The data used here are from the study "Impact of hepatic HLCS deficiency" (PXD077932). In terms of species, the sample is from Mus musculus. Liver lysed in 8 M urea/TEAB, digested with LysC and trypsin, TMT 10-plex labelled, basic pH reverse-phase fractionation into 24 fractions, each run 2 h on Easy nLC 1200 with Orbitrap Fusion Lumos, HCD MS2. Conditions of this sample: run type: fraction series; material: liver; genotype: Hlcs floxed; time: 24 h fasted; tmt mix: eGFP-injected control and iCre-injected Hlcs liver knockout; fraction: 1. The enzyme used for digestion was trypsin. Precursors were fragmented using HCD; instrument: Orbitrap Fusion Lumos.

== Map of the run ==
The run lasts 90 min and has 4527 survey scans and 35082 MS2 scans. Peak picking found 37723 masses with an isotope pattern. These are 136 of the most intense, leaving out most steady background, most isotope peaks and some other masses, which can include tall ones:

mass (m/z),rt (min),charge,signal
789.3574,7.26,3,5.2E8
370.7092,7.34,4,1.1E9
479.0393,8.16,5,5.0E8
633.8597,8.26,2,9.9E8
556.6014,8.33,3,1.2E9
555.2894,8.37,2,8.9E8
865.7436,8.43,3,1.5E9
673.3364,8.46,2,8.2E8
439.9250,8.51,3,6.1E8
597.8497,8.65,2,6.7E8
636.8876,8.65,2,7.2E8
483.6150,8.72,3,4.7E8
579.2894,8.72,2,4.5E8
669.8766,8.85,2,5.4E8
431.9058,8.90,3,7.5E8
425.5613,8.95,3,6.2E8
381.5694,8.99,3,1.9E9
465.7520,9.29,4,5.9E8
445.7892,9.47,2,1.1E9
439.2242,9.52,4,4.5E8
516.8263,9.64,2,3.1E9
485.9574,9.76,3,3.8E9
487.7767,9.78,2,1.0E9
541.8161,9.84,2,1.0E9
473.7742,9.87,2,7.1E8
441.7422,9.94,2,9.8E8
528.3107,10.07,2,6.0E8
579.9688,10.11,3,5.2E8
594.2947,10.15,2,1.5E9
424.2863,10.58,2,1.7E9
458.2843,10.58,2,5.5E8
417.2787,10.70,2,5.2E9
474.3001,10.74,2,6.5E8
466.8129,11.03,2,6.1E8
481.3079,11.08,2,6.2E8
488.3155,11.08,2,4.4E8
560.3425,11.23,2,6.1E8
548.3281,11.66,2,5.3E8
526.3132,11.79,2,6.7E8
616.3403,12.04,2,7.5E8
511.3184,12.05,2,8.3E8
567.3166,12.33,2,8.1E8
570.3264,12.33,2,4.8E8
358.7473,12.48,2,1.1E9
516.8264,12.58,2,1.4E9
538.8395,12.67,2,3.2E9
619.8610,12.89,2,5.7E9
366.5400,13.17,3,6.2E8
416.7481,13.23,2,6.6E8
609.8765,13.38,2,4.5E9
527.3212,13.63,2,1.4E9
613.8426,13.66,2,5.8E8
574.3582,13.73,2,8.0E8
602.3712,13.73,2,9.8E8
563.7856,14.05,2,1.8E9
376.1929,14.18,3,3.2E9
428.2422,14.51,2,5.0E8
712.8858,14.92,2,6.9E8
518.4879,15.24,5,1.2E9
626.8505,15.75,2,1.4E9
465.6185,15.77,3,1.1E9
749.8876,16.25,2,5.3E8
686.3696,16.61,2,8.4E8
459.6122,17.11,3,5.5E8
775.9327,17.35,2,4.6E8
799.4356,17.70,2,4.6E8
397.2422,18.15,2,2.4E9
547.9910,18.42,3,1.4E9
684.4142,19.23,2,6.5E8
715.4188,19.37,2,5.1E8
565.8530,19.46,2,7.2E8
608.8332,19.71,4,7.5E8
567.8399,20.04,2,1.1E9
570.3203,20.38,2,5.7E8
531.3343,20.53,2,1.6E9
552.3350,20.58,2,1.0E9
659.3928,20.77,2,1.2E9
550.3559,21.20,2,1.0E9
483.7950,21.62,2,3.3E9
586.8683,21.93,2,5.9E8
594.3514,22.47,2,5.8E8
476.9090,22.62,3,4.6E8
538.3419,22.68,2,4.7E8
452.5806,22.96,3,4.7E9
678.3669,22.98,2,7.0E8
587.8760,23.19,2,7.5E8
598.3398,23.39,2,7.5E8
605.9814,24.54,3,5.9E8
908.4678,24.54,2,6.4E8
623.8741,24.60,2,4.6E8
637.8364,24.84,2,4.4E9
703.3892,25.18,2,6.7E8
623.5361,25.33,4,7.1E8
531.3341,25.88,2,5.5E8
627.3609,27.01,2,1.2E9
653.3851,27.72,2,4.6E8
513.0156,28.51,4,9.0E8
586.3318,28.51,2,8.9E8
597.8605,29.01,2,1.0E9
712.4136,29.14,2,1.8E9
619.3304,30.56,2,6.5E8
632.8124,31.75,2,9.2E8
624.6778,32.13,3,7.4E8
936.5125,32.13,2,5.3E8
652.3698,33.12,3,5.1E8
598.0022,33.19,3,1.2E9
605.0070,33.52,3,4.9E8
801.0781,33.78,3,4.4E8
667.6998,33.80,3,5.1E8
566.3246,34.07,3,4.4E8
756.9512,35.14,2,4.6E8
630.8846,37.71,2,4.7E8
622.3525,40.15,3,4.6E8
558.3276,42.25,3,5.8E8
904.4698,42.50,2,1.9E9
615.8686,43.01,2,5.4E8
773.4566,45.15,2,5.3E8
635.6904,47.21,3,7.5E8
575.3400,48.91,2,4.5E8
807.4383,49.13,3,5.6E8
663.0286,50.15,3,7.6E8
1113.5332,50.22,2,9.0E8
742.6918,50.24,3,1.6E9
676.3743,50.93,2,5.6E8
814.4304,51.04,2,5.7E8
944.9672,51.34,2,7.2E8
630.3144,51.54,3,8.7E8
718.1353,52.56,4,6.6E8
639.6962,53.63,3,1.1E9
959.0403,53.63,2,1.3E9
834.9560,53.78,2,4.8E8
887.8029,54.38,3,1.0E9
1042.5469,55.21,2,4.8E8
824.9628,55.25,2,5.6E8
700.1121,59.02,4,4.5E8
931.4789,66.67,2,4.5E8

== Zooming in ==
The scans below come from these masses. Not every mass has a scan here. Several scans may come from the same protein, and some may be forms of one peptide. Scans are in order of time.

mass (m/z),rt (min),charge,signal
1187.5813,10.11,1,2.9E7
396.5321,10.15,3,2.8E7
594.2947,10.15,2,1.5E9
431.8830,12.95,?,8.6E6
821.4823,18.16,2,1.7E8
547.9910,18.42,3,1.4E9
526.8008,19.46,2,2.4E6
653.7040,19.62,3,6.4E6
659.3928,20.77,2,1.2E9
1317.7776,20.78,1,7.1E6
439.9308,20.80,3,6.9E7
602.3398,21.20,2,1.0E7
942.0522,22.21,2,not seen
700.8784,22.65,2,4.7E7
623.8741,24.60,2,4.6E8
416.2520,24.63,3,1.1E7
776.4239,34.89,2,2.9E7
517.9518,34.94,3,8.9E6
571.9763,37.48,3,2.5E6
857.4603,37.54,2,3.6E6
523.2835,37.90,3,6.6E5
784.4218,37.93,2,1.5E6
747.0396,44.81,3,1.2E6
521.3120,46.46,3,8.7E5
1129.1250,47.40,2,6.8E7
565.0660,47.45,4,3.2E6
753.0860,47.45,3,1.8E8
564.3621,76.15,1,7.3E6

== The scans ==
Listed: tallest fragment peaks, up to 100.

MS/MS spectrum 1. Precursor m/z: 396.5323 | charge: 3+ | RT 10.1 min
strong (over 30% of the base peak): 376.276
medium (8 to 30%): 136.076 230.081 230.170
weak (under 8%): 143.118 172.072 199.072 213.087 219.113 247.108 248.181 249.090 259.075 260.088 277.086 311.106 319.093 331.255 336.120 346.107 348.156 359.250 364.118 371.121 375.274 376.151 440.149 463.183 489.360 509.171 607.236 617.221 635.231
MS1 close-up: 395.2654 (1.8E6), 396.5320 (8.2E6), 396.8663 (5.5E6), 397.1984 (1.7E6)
Ion assignments:
  376.276 y1 +K[+229.1629]
  489.360 y2 +I
  311.106 b2 +YM[+15.9949]
  440.149 b3 +E
  359.250 y1-NH3
  247.108 b2-CH4SO
  376.151 b3-CH4SO
  463.183 b4-CH4SO
  509.171 b4-H2O
  635.231 b6-CH4SO
  249.090 internal M[+15.9949]E-CO
  259.075 internal M[+15.9949]E-H2O
  260.088 internal SDG
  277.086 internal M[+15.9949]E
  346.107 internal M[+15.9949]ES-H2O
  364.118 internal M[+15.9949]ES
  136.076 immonium Y
  230.170 whole tag
Proposed peptides:
1. YM[+15.9949]ESDGIK[+229.1629] - 98%
Source protein: Carbamoyl-phosphate synthase [ammonia], mitochondrial (Cps1, Q8C196)

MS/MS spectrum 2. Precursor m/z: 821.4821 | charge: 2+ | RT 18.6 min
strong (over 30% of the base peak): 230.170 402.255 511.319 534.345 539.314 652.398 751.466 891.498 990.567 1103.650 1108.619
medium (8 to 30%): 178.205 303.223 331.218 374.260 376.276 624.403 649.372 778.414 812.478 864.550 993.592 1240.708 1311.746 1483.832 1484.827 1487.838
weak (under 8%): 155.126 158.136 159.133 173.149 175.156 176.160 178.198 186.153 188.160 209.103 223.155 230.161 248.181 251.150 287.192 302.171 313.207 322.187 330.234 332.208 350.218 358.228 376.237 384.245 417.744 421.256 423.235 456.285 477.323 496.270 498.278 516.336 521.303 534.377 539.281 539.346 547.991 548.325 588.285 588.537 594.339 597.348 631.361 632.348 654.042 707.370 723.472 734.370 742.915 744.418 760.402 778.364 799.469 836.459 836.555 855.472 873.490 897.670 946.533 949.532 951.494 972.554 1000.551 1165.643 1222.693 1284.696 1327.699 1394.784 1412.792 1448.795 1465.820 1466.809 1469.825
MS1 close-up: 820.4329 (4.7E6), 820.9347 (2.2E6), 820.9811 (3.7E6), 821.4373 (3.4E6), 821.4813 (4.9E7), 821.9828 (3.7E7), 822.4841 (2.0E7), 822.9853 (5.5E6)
Ion assignments:
  376.276 y1 +K[+229.1629]
  477.323 y2 +T
  534.345 y3 +G
  649.372 y4 +D
  778.414 y5 +E
  891.498 y6 +L
  990.567 y7 +V
  1103.650 y8 +I
  1240.708 y9 +H
  1311.746 y10 +A
  331.218 b1 +[+229.1629]-T
  402.255 b2 +A
  539.314 b3 +H
  652.398 b4 +I
  751.466 b5 +V
  376.237 b5++
  864.550 b6 +L
  993.592 b7 +E
  1108.619 b8 +D
  1165.643 b9 +G
  516.336 y3-H2O
  631.361 y4-H2O
  632.348 y4-NH3
  760.402 y5-H2O
  873.490 y6-H2O
  972.554 y7-H2O
  1222.693 y9-H2O
  384.245 b2-H2O
  521.303 b3-H2O
  303.223 a1
  374.260 a2
  511.319 a3
  624.403 a4
  723.472 a5
  836.555 a6
  812.478 precursor-H2O++
  209.103 internal AH
  223.155 internal HI-CO
  251.150 internal HI
  322.187 internal AHI
  350.218 internal HIV
  421.256 internal AHIV
  230.170 whole tag
Proposed peptides:
1. [+229.1629]-TAHIVLEDGTK[+229.1629] - 99%
Source protein: Carbamoyl-phosphate synthase [ammonia], mitochondrial (Cps1, Q8C196)

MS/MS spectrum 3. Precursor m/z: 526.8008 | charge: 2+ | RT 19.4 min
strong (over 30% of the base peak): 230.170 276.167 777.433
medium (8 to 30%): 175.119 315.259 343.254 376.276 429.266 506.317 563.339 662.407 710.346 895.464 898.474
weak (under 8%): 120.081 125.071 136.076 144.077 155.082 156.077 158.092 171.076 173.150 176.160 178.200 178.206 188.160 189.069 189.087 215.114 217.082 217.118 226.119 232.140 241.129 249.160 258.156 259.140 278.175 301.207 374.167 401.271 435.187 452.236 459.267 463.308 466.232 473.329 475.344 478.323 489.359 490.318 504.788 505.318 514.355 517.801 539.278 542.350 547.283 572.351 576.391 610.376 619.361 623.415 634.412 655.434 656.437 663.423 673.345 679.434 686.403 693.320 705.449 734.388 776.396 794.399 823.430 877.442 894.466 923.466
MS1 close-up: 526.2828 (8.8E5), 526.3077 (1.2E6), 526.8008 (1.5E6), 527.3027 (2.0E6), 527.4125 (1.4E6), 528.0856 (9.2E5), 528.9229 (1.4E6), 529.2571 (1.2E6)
Ion assignments:
  175.119 y1 +R
  276.167 y2 +T
  547.283 y5 +GVD
  710.346 y6 +Y
  343.254 b1 +[+229.1629]-I
  506.317 b2 +Y
  563.339 b3 +G
  662.407 b4 +V
  777.433 b5 +D
  158.092 y1-NH3
  258.156 y2-H2O
  259.140 y2-NH3
  374.167 y3-NH3
  693.320 y6-NH3
  315.259 a1
  478.323 a2
  634.412 a4
  189.087 internal DT-CO
  217.082 internal DT
  435.187 internal YGVD
  136.076 immonium Y
  230.170 whole tag
Proposed peptides:
1. [+229.1629]-IYGVDTR - 98%
Source protein: Carbamoyl-phosphate synthase [ammonia], mitochondrial (Cps1, Q8C196)

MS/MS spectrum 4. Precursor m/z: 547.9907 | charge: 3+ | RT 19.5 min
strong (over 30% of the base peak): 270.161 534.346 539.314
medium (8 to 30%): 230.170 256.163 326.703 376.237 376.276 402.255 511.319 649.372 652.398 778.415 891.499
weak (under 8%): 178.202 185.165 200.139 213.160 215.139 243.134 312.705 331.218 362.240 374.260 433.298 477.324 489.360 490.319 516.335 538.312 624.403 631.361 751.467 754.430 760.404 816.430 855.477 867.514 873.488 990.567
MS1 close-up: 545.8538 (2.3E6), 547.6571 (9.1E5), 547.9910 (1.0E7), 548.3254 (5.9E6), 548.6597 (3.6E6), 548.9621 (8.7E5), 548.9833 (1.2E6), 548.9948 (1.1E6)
The same neutral mass as scan 2, at another charge. Shared peaks include scan 2's b5++, y1, y2, y3, y4, y5, y6 and y7.
Ion assignments:
  376.276 y1 +K[+229.1629]
  477.324 y2 +T
  534.346 y3 +G
  649.372 y4 +D
  778.415 y5 +E
  891.499 y6 +L
  990.567 y7 +V
  331.218 b1 +[+229.1629]-T
  402.255 b2 +A
  539.314 b3 +H
  270.161 b3++
  652.398 b4 +I
  326.703 b4++
  751.467 b5 +V
  376.237 b5++
  516.335 y3-H2O
  631.361 y4-H2O
  760.404 y5-H2O
  873.488 y6-H2O
  374.260 a2
  511.319 a3
  624.403 a4
  185.165 internal IV-CO
  213.160 internal IV
  215.139 internal LE-CO
  243.134 internal LE
  230.170 whole tag
Proposed peptides:
1. [+229.1629]-TAHIVLEDGTK[+229.1629] - 99%
Source protein: Carbamoyl-phosphate synthase [ammonia], mitochondrial (Cps1, Q8C196)

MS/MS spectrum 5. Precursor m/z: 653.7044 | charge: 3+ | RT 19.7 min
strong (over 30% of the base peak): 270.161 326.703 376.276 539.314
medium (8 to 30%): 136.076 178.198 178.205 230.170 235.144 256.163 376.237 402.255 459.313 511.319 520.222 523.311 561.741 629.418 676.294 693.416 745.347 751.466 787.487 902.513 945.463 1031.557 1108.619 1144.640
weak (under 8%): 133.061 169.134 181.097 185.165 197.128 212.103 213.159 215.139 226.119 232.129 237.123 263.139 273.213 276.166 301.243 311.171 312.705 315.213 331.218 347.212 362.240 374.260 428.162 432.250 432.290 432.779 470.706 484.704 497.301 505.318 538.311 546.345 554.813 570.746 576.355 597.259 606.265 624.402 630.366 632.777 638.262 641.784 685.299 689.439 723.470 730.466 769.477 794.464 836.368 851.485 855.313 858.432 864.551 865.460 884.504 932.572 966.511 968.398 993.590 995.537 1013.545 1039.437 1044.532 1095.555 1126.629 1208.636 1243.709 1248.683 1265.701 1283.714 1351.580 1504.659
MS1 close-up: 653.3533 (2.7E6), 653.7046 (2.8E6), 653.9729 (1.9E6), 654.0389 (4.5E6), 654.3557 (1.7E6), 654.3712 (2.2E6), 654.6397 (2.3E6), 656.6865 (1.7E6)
Relative to scan 4, the neutral mass is about 317.14 Da heavier. Shared peaks include that scan's b1, b2, b3, b3++, b4++, b5, b5++ and y1. Moved by the same mass: scan 4's y2 to 794.464 (y4 here), y3 to 851.485 (y5 here), y4 to 966.511 (y6 here), y5 to 1095.555 (y7 here), y6 to 1208.636 (y8 here).
Ion assignments:
  376.276 y1 +K[+229.1629]
  523.311 y2 +M[+15.9949]
  693.416 y3 +K[+42.0106]
  347.212 y3++
  794.464 y4 +T
  851.485 y5 +G
  966.511 y6 +D
  1095.555 y7 +E
  1208.636 y8 +L
  331.218 b1 +[+229.1629]-T
  402.255 b2 +A
  539.314 b3 +H
  270.161 b3++
  326.703 b4++ +I
  751.466 b5 +V
  376.237 b5++
  864.551 b6 +L
  432.779 b6++
  993.590 b7 +E
  497.301 b7++
  1108.619 b8 +D
  554.813 b8++
  459.313 y2-CH4SO
  629.418 y3-CH4SO
  315.213 y3-CH4SO++
  730.466 y4-CH4SO
  787.487 y5-CH4SO
  902.513 y6-CH4SO
  1031.557 y7-CH4SO
  1144.640 y8-CH4SO
  1243.709 y9-CH4SO
  1248.683 b10-H2O
  374.260 a2
  511.319 a3
  723.470 a5
  185.165 internal IV-CO
  213.159 internal IV
  230.170 whole tag
Proposed peptides:
1. [+229.1629]-TAHIVLEDGTK[+42.0106]M[+15.9949]K[+229.1629] - 90%
Source protein: Carbamoyl-phosphate synthase [ammonia], mitochondrial (Cps1, Q8C196)

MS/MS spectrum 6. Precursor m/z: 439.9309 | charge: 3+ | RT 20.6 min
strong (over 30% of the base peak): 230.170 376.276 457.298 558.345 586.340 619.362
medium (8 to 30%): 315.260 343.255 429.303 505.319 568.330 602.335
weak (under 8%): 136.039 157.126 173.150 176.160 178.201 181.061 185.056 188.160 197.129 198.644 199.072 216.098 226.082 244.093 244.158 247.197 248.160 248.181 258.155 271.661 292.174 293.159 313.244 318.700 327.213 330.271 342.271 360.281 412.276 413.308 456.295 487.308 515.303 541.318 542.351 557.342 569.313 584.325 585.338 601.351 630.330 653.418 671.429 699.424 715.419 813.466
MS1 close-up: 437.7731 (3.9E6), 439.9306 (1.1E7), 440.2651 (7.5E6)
Ion assignments:
  376.276 y1 +K[+229.1629]
  505.319 y2 +E
  619.362 y3 +N
  343.255 b1 +[+229.1629]-L
  457.298 b2 +N
  586.340 b3 +E
  699.424 b4 +I
  813.466 b5 +N
  487.308 y2-H2O
  244.158 y2-H2O++
  601.351 y3-H2O
  602.335 y3-NH3
  715.419 y4-NH3
  568.330 b3-H2O
  569.313 b3-NH3
  315.260 a1
  429.303 a2
  558.345 a3
  671.429 a4
  216.098 internal NE-CO
  226.082 internal NE-H2O
  244.093 internal NE
  230.170 whole tag
Proposed peptides:
1. [+229.1629]-LNEINEK[+229.1629] - 95%
Source protein: Carbamoyl-phosphate synthase [ammonia], mitochondrial (Cps1, Q8C196)

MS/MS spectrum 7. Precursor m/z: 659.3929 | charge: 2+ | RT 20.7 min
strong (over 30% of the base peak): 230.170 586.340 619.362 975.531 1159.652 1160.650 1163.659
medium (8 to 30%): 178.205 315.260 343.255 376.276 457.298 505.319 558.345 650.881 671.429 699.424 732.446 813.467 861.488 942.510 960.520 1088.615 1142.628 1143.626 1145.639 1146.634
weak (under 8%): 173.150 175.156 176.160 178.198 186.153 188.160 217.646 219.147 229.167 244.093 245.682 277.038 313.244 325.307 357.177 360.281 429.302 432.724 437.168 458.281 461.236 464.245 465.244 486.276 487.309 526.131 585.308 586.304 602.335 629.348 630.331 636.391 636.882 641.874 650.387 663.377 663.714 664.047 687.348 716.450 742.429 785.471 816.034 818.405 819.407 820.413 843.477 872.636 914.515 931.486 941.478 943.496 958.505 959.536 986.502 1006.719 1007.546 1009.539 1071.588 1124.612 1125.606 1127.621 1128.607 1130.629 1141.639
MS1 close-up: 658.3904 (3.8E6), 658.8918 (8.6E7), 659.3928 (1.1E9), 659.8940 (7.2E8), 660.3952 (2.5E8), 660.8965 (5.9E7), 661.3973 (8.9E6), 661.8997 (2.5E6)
Same neutral mass as scan 6, at another charge and at about the same time. Recurring here: scan 6's b1, b2, b3, b4, b5, y1, y2 and y3.
Ion assignments:
  376.276 y1 +K[+229.1629]
  505.319 y2 +E
  619.362 y3 +N
  732.446 y4 +I
  861.488 y5 +E
  975.531 y6 +N
  343.255 b1 +[+229.1629]-L
  457.298 b2 +N
  586.340 b3 +E
  699.424 b4 +I
  813.467 b5 +N
  942.510 b6 +E
  487.309 y2-H2O
  602.335 y3-NH3
  843.477 y5-H2O
  958.505 y6-NH3
  315.260 a1
  429.302 a2
  558.345 a3
  671.429 a4
  785.471 a5
  914.515 a6
  650.387 precursor-H2O++
  650.881 precursor-NH3++
  244.093 internal NE
  357.177 internal NEI
  230.170 whole tag
Proposed peptides:
1. [+229.1629]-LNEINEK[+229.1629] - 99%
Source protein: Carbamoyl-phosphate synthase [ammonia], mitochondrial (Cps1, Q8C196)

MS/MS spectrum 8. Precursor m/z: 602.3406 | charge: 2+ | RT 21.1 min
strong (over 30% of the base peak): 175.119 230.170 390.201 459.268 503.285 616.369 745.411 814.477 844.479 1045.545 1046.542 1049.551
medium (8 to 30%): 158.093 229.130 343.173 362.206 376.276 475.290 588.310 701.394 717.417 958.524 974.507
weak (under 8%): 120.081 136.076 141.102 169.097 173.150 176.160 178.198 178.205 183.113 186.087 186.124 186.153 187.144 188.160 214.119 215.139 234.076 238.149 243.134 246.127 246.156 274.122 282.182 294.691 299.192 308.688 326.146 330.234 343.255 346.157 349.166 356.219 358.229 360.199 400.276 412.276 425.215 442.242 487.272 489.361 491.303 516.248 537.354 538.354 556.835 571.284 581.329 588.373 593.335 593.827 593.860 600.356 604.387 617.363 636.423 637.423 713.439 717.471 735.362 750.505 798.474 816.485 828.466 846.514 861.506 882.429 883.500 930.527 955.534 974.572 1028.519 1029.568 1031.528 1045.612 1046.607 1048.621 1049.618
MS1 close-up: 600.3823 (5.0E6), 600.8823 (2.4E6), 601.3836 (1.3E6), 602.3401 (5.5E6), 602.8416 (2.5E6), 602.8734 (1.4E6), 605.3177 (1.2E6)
Ion assignments:
  175.119 y1 +R
  246.156 y2 +A
  360.199 y3 +N
  459.268 y4 +V
  588.310 y5 +E
  701.394 y6 +I
  814.477 y7 +I
  390.201 b1 +[+229.1629]-C[+57.0215]
  503.285 b2 +I
  616.369 b3 +I
  745.411 b4 +E
  844.479 b5 +V
  958.524 b6 +N
  1029.568 b7 +A
  158.093 y1-NH3
  229.130 y2-NH3
  343.173 y3-NH3
  442.242 y4-NH3
  571.284 y5-NH3
  362.206 a1
  475.290 a2
  588.373 a3
  717.417 a4
  816.485 a5
  930.527 a6
  593.335 precursor-H2O++
  593.827 precursor-NH3++
  186.087 internal NA
  186.124 internal VN-CO
  214.119 internal VN
  215.139 internal IE-CO
  243.134 internal IE
  356.219 internal IIE
  230.170 whole tag
Proposed peptides:
1. [+229.1629]-C[+57.0215]IIEVNAR - 99%
Source protein: Carbamoyl-phosphate synthase [ammonia], mitochondrial (Cps1, Q8C196)

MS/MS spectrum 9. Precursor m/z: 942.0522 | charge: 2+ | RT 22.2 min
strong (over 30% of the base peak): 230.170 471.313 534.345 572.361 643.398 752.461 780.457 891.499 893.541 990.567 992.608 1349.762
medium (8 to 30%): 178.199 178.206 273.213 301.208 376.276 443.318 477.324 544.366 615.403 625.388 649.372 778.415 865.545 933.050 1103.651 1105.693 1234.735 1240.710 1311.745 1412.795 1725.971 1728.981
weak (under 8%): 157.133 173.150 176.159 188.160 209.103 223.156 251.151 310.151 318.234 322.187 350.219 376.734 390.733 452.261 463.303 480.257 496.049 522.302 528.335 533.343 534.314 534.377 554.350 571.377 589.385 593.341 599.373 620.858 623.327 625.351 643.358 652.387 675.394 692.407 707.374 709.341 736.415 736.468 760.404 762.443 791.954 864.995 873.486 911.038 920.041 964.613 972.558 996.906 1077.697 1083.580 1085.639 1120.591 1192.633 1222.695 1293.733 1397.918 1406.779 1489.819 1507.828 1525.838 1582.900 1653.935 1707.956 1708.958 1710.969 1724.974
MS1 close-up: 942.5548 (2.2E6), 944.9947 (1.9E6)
Relative to scan 4, the neutral mass is about 241.14 Da heavier. Shared peaks include scan 4's y1, y2, y3, y4, y5, y6 and y7. Shifted by that mass: that scan's b1 to 572.361 (b3 here), b2 to 643.398 (b4 here), b3 to 780.457 (b5 here), b4 to 893.541 (b6 here), b5 to 992.608 (b7 here).
Ion assignments:
  376.276 y1 +K[+229.1629]
  477.324 y2 +T
  534.345 y3 +G
  649.372 y4 +D
  778.415 y5 +E
  891.499 y6 +L
  990.567 y7 +V
  1103.651 y8 +I
  1240.710 y9 +H
  620.858 y9++
  1311.745 y10 +A
  1412.795 y11 +T
  1582.900 y12 +K[+42.0106]
  791.954 y12++
  301.208 b1 +[+229.1629]-A
  471.313 b2 +K[+42.0106]
  572.361 b3 +T
  643.398 b4 +A
  780.457 b5 +H
  893.541 b6 +I
  992.608 b7 +V
  1105.693 b8 +L
  1234.735 b9 +E
  1349.762 b10 +D
  1406.779 b11 +G
  1507.828 b12 +T
  760.404 y5-H2O
  873.486 y6-H2O
  972.558 y7-H2O
  1085.639 y8-H2O
  1222.695 y9-H2O
  1293.733 y10-H2O
  554.350 b3-H2O
  625.388 b4-H2O
  762.443 b5-H2O
  1489.819 b12-H2O
  273.213 a1
  443.318 a2
  544.366 a3
  615.403 a4
  752.461 a5
  865.545 a6
  964.613 a7
  1077.697 a8
  933.050 precursor-H2O++
  209.103 internal AH
  223.156 internal HI-CO
  251.151 internal HI
  310.151 internal TAH
  322.187 internal AHI
  350.219 internal HIV
  463.303 internal HIVL
  480.257 internal K[+42.0106]TAH
  230.170 whole tag
Proposed peptides:
1. [+229.1629]-AK[+42.0106]TAHIVLEDGTK[+229.1629] - 90%
Source protein: Carbamoyl-phosphate synthase [ammonia], mitochondrial (Cps1, Q8C196)

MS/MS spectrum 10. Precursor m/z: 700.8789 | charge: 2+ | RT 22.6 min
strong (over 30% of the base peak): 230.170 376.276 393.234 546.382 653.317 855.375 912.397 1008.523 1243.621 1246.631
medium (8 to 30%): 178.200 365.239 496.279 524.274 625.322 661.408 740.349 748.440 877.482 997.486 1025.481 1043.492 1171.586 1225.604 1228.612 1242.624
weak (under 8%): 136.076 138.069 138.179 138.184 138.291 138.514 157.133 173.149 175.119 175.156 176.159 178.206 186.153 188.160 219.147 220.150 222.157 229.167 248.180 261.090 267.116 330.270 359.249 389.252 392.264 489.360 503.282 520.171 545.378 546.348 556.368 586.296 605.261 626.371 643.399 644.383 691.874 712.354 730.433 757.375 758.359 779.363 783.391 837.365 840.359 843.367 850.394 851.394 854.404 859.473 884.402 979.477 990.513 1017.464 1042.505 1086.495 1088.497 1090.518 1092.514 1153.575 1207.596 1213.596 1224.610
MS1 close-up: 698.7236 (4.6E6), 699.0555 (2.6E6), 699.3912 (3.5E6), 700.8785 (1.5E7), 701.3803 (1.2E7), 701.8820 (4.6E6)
Relative to scan 1, the neutral mass is about 213.17 Da heavier. Shared peaks include that scan's y1 and y2. Moved by the same mass: that scan's b2 to 524.274, b3 to 653.317.
Ion assignments:
  376.276 y1 +K[+229.1629]
  489.360 y2 +I
  546.382 y3 +G
  661.408 y4 +D
  748.440 y5 +S
  877.482 y6 +E
  1008.523 y7 +M
  393.234 b1 +[+229.1629]-Y
  524.274 b2 +M
  653.317 b3 +E
  740.349 b4 +S
  855.375 b5 +D
  912.397 b6 +G
  1025.481 b7 +I
  359.249 y1-NH3
  643.399 y4-H2O
  644.383 y4-NH3
  730.433 y5-H2O
  859.473 y6-H2O
  990.513 y7-H2O
  837.365 b5-H2O
  365.239 a1
  496.279 a2
  625.322 a3
  712.354 a4
  884.402 a6
  997.486 a7
  691.874 precursor-H2O++
  261.090 internal ME
  136.076 immonium Y
  230.170 whole tag
Proposed peptides:
1. [+229.1629]-YMESDGIK[+229.1629] - 99%
Source protein: Carbamoyl-phosphate synthase [ammonia], mitochondrial (Cps1, Q8C196)

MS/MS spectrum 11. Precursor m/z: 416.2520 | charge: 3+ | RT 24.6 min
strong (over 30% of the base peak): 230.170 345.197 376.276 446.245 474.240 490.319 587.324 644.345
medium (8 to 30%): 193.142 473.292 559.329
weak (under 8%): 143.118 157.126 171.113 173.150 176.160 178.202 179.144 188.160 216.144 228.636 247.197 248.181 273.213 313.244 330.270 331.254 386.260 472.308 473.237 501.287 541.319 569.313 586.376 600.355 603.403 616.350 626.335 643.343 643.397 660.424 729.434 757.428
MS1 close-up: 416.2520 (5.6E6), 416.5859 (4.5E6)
Ion assignments:
  376.276 y1 +K[+229.1629]
  490.319 y2 +N
  603.403 y3 +L
  660.424 y4 +G
  345.197 b1 +[+229.1629]-D
  474.240 b2 +E
  587.324 b3 +L
  644.345 b4 +G
  757.428 b5 +L
  472.308 y2-H2O
  473.292 y2-NH3
  586.376 y3-NH3
  643.397 y4-NH3
  569.313 b3-H2O
  626.335 b4-H2O
  446.245 a2
  559.329 a3
  616.350 a4
  729.434 a5
  143.118 internal LG-CO
  171.113 internal LG
  230.170 whole tag
Proposed peptides:
1. [+229.1629]-DELGLNK[+229.1629] - 99%
Source protein: Carbamoyl-phosphate synthase [ammonia], mitochondrial (Cps1, Q8C196)

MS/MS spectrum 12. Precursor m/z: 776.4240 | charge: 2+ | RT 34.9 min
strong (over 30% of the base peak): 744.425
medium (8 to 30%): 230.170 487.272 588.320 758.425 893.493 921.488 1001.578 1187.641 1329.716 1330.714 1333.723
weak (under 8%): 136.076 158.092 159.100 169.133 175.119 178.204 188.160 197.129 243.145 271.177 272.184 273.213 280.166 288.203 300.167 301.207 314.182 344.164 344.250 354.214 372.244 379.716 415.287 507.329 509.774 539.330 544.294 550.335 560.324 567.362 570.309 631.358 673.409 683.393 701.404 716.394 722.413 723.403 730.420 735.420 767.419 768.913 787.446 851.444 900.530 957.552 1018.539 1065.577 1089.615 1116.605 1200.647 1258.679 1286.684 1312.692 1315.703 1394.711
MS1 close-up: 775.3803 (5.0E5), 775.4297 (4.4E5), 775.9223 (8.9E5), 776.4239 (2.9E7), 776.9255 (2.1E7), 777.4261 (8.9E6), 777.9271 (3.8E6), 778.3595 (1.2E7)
Ion assignments:
  175.119 y1 +R
  288.203 y2 +I
  631.358 y5 +PVM[+15.9949]
  851.444 y7 +GY
  1065.577 y9 +TI
  301.207 b1 +[+229.1629]-A
  372.244 b2 +A
  487.272 b3 +D
  588.320 b4 +T
  701.404 b5 +I
  758.425 b6 +G
  921.488 b7 +Y
  1018.539 b8 +P
  158.092 y1-NH3
  271.177 y2-NH3
  567.362 y5-CH4SO
  730.420 y6-CH4SO
  787.446 y7-CH4SO
  900.530 y8-CH4SO
  1001.578 y9-CH4SO
  1116.605 y10-CH4SO
  1187.641 y11-CH4SO
  570.309 b4-H2O
  683.393 b5-H2O
  1200.647 b10-CH4SO
  273.213 a1
  344.250 a2
  560.324 a4
  673.409 a5
  893.493 a7
  744.425 precursor-CH4SO++
  767.419 precursor-H2O++
  344.164 internal PVM[+15.9949]
  136.076 immonium Y
  230.170 whole tag
Proposed peptides:
1. [+229.1629]-AADTIGYPVM[+15.9949]IR - 99%
Source protein: Carbamoyl-phosphate synthase [ammonia], mitochondrial (Cps1, Q8C196)

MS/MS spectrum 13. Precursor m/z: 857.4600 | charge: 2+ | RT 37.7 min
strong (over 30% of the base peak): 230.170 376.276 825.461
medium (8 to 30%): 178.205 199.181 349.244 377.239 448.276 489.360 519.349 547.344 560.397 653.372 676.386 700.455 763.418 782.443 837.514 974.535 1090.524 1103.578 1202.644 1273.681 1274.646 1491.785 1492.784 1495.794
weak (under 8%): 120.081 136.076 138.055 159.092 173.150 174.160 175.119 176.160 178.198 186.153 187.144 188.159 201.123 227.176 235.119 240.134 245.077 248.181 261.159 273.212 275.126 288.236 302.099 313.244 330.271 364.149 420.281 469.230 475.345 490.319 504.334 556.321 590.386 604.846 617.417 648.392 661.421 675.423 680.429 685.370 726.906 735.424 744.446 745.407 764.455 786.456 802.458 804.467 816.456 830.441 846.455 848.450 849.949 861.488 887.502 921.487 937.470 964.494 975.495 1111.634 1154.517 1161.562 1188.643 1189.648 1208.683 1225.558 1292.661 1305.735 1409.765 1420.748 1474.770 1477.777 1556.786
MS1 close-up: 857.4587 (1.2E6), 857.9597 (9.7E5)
Ion assignments:
  376.276 y1 +K[+229.1629]
  489.360 y2 +L
  560.397 y3 +A
  675.423 y4 +D
  804.467 y5 +E
  377.239 b1 +[+229.1629]-F
  448.276 b2 +A
  547.344 b3 +V
  676.386 b4 +E
  763.418 b5 +S
  1154.517 b8 +M[+15.9949]ED
  1225.558 b9 +A
  786.456 y5-H2O
  887.502 y6-CH4SO
  974.535 y7-CH4SO
  1103.578 y8-CH4SO
  1202.644 y9-CH4SO
  1273.681 y10-CH4SO
  745.407 b5-H2O
  846.455 b6-CH4SO
  975.495 b7-CH4SO
  1090.524 b8-CH4SO
  1161.562 b9-CH4SO
  1274.646 b10-CH4SO
  349.244 a1
  420.281 a2
  519.349 a3
  648.392 a4
  735.424 a5
  825.461 precursor-CH4SO++
  848.450 precursor-H2O++
  120.081 immonium F
  230.170 whole tag
Proposed peptides:
1. [+229.1629]-FAVESM[+15.9949]EDALK[+229.1629] - 99%
Source protein: Carbamoyl-phosphate synthase [ammonia], mitochondrial (Cps1, Q8C196)

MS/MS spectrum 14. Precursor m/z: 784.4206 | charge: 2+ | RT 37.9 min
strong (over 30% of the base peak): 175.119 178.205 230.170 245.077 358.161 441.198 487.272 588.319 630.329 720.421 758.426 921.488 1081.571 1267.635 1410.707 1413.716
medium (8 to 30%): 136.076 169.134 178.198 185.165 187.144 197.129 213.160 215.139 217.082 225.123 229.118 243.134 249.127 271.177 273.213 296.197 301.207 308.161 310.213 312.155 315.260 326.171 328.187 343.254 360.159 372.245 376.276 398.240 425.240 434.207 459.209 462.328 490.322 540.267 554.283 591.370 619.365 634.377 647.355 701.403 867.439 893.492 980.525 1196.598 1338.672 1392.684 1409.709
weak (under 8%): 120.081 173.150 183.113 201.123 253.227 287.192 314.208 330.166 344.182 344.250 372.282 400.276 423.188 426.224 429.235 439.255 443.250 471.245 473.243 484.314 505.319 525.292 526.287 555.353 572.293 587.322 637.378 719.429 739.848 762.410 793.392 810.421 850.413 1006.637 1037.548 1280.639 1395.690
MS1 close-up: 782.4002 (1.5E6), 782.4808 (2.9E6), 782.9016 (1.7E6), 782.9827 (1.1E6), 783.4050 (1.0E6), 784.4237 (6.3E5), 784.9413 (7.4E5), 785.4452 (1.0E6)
Compared with scan 12, this peptide measures about 15.99 Da heavier. Recurring here: that scan's b1, b2, b3, b4, b5, b6, b7 and y1. Shifted by that mass: scan 12's y5 to 647.355, y7 to 867.439, y9 to 1081.571.
Ion assignments:
  175.119 y1 +R
  647.355 y5
  810.421 y6 +Y
  867.439 y7 +G
  980.525 y8 +I
  1081.571 y9 +T
  1196.598 y10 +D
  1267.635 y11 +A
  301.207 b1 +[+229.1629]-A
  372.245 b2 +A
  487.272 b3 +D
  588.319 b4 +T
  701.403 b5 +I
  758.426 b6 +G
  921.488 b7 +Y
  1280.639 b10 +PVM[+31.9898]
  271.177 y2-NH3
  434.207 y3-NH3
  630.329 y5-NH3
  793.392 y6-NH3
  850.413 y7-NH3
  273.213 a1
  344.250 a2
  893.492 a7
  312.155 internal DTI-H2O
  330.166 internal DTI
  360.159 internal PVM[+31.9898]
  473.243 internal PVM[+31.9898]I
  136.076 immonium Y
  230.170 whole tag
Proposed peptides:
1. [+229.1629]-AADTIGYPVM[+31.9898]IR - 90%
Source protein: Carbamoyl-phosphate synthase [ammonia], mitochondrial (Cps1, Q8C196)

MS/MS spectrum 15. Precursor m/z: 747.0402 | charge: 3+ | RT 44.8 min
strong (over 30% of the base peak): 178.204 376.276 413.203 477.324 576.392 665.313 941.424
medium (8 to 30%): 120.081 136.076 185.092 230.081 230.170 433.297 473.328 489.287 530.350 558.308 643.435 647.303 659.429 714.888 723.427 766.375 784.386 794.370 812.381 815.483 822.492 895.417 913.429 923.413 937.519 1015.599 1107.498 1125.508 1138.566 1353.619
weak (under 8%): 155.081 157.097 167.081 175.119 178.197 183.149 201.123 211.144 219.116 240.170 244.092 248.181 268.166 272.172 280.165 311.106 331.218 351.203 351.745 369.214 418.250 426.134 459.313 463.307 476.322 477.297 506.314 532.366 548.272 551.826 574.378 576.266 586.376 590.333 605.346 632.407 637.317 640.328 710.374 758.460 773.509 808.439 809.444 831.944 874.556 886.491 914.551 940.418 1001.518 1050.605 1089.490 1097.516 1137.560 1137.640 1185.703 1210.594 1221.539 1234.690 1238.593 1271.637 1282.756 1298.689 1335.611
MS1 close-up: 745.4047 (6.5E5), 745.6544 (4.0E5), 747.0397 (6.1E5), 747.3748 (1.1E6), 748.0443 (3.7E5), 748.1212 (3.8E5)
Ion assignments: none made
Proposed peptides: unidentified

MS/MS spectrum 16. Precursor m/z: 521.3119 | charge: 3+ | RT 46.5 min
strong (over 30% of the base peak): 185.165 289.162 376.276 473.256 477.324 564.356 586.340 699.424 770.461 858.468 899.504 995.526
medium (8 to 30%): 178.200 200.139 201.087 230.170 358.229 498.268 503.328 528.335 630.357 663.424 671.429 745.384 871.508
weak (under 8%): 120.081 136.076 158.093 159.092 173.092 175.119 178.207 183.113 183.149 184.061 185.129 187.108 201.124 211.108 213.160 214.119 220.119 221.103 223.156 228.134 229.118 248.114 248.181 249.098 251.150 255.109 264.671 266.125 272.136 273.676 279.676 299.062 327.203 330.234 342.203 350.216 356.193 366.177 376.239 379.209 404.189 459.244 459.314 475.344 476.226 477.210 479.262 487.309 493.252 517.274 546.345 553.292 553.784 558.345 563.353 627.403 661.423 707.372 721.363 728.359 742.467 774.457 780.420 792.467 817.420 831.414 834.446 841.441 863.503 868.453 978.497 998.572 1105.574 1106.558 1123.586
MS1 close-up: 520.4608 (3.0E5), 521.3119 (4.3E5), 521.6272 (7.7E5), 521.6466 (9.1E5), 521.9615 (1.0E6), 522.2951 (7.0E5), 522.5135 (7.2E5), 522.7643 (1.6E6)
Ion assignments:
  376.276 y1 +K[+229.1629]
  477.324 y2 +T
  564.356 y3 +S
  663.424 y4 +V
  792.467 y5 +E
  863.503 y6 +A
  358.229 b1 +[+229.1629]-Q
  473.256 b2 +N[+0.9840]
  586.340 b3 +L
  699.424 b4 +I
  770.461 b5 +A
  899.504 b6 +E
  998.572 b7 +V
  459.314 y2-H2O
  546.345 y3-H2O
  273.676 y3-H2O++
  774.457 y5-H2O
  330.234 a1
  558.345 a3
  671.429 a4
  742.467 a5
  871.508 a6
  173.092 internal AE-CO
  185.129 internal IA
  187.108 internal VS
  201.087 internal AE
  201.124 internal N[+0.9840]L-CO
  229.118 internal N[+0.9840]L
  342.203 internal N[+0.9840]LI
  230.170 whole tag
Proposed peptides:
1. [+229.1629]-QN[+0.9840]LIAEVSTK[+229.1629] - 99%
Source protein: Carbamoyl-phosphate synthase [ammonia], mitochondrial (Cps1, Q8C196)

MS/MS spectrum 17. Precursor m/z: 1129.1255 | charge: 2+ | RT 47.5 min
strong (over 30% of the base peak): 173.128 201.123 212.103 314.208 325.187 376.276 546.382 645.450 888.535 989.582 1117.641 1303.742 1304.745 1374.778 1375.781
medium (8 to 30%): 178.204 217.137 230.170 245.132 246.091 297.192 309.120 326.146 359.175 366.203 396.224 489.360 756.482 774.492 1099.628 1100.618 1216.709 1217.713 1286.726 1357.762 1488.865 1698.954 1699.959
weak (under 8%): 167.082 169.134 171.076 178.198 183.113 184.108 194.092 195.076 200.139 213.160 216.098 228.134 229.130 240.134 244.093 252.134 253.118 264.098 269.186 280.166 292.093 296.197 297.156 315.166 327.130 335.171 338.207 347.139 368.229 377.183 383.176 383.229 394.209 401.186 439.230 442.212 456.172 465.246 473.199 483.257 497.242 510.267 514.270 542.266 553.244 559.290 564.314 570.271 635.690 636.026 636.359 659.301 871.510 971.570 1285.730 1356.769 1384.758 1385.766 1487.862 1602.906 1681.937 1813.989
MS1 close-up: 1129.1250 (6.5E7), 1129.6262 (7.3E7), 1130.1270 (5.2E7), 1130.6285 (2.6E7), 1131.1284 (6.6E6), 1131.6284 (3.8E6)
Ion assignments:
  376.276 y1 +K[+229.1629]
  489.360 y2 +L
  546.382 y3 +G
  645.450 y4 +V
  774.492 y5 +E
  888.535 y6 +N
  989.582 y7 +T
  1117.641 y8 +Q
  1216.709 y9 +V
  1303.742 y10 +S
  1374.778 y11 +A
  1487.862 y12 +I
  1698.954 y14 +PN
  201.123 b2 +TV
  314.208 b3 +L
  559.290 b5 +MN
  756.482 y5-H2O
  871.510 y6-NH3
  971.570 y7-H2O
  1099.628 y8-H2O
  1100.618 y8-NH3
  1285.730 y10-H2O
  1286.726 y10-NH3
  1356.769 y11-H2O
  1357.762 y11-NH3
  1681.937 y14-NH3
  183.113 b2-H2O
  296.197 b3-H2O
  542.266 b5-NH3
  173.128 a2
  184.108 internal NP-CO
  200.139 internal NI-CO
  212.103 internal NP
  213.160 internal VL
  216.098 internal TN
  217.137 internal LM-CO
  228.134 internal NI
  244.093 internal NE
  245.132 internal LM
  246.091 internal MN
  297.156 internal SVQ-H2O
  315.166 internal SVQ
  325.187 internal PNI
  326.146 internal NPN
  359.175 internal LMN
  396.224 internal PNIA
  439.230 internal NPNI
  473.199 internal QTNE
  483.257 internal PNIAS
  230.170 whole tag
  1217.713 y9 isotope
  1304.745 y10 isotope
  1375.781 y11 isotope
  1488.865 y12 isotope
Proposed peptides:
1. TVLMNPNIASVQTNEVGLK[+229.1629] - 99%
Source protein: Carbamoyl-phosphate synthase [ammonia], mitochondrial (Cps1, Q8C196)

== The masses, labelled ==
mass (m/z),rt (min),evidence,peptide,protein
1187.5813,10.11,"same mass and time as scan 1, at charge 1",YM[+15.9949]ESDGIK[+229.1629],Cps1
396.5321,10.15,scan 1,YM[+15.9949]ESDGIK[+229.1629],Cps1
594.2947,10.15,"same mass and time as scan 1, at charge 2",YM[+15.9949]ESDGIK[+229.1629],Cps1
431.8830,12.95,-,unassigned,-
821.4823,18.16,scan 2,[+229.1629]-TAHIVLEDGTK[+229.1629],Cps1
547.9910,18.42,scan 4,[+229.1629]-TAHIVLEDGTK[+229.1629],Cps1
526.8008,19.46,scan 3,[+229.1629]-IYGVDTR,Cps1
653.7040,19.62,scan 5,[+229.1629]-TAHIVLEDGTK[+42.0106]M[+15.9949]K[+229.1629],Cps1
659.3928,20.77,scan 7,[+229.1629]-LNEINEK[+229.1629],Cps1
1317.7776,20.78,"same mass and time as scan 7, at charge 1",[+229.1629]-LNEINEK[+229.1629],Cps1
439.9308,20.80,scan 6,[+229.1629]-LNEINEK[+229.1629],Cps1
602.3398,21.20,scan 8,[+229.1629]-C[+57.0215]IIEVNAR,Cps1
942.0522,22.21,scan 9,[+229.1629]-AK[+42.0106]TAHIVLEDGTK[+229.1629],Cps1
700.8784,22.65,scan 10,[+229.1629]-YMESDGIK[+229.1629],Cps1
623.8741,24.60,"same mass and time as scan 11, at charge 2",[+229.1629]-DELGLNK[+229.1629],Cps1
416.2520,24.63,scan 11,[+229.1629]-DELGLNK[+229.1629],Cps1
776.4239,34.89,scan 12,[+229.1629]-AADTIGYPVM[+15.9949]IR,Cps1
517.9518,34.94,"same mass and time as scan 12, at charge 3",[+229.1629]-AADTIGYPVM[+15.9949]IR,Cps1
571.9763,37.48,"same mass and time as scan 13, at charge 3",[+229.1629]-FAVESM[+15.9949]EDALK[+229.1629],Cps1
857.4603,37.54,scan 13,[+229.1629]-FAVESM[+15.9949]EDALK[+229.1629],Cps1
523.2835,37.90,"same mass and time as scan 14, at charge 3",[+229.1629]-AADTIGYPVM[+31.9898]IR,Cps1
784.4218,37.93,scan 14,[+229.1629]-AADTIGYPVM[+31.9898]IR,Cps1
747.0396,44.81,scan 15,unassigned,-
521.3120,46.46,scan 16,[+229.1629]-QN[+0.9840]LIAEVSTK[+229.1629],Cps1
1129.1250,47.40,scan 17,TVLMNPNIASVQTNEVGLK[+229.1629],Cps1
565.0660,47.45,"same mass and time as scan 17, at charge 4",TVLMNPNIASVQTNEVGLK[+229.1629],Cps1
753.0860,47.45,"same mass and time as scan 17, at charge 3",TVLMNPNIASVQTNEVGLK[+229.1629],Cps1
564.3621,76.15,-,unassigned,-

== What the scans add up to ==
- Scans 1, 2, 3, 4, 5, 6, 7, 8, 9, 10, 11, 12, 13, 14, 16 and 17: 12 peptides of Carbamoyl-phosphate synthase [ammonia], mitochondrial (Cps1, Q8C196). These scans cover residues 43-57, 113-127, 161-167, 198-207, 459-477, 554-560, 565-587 and 711-718 of its 1500 residues.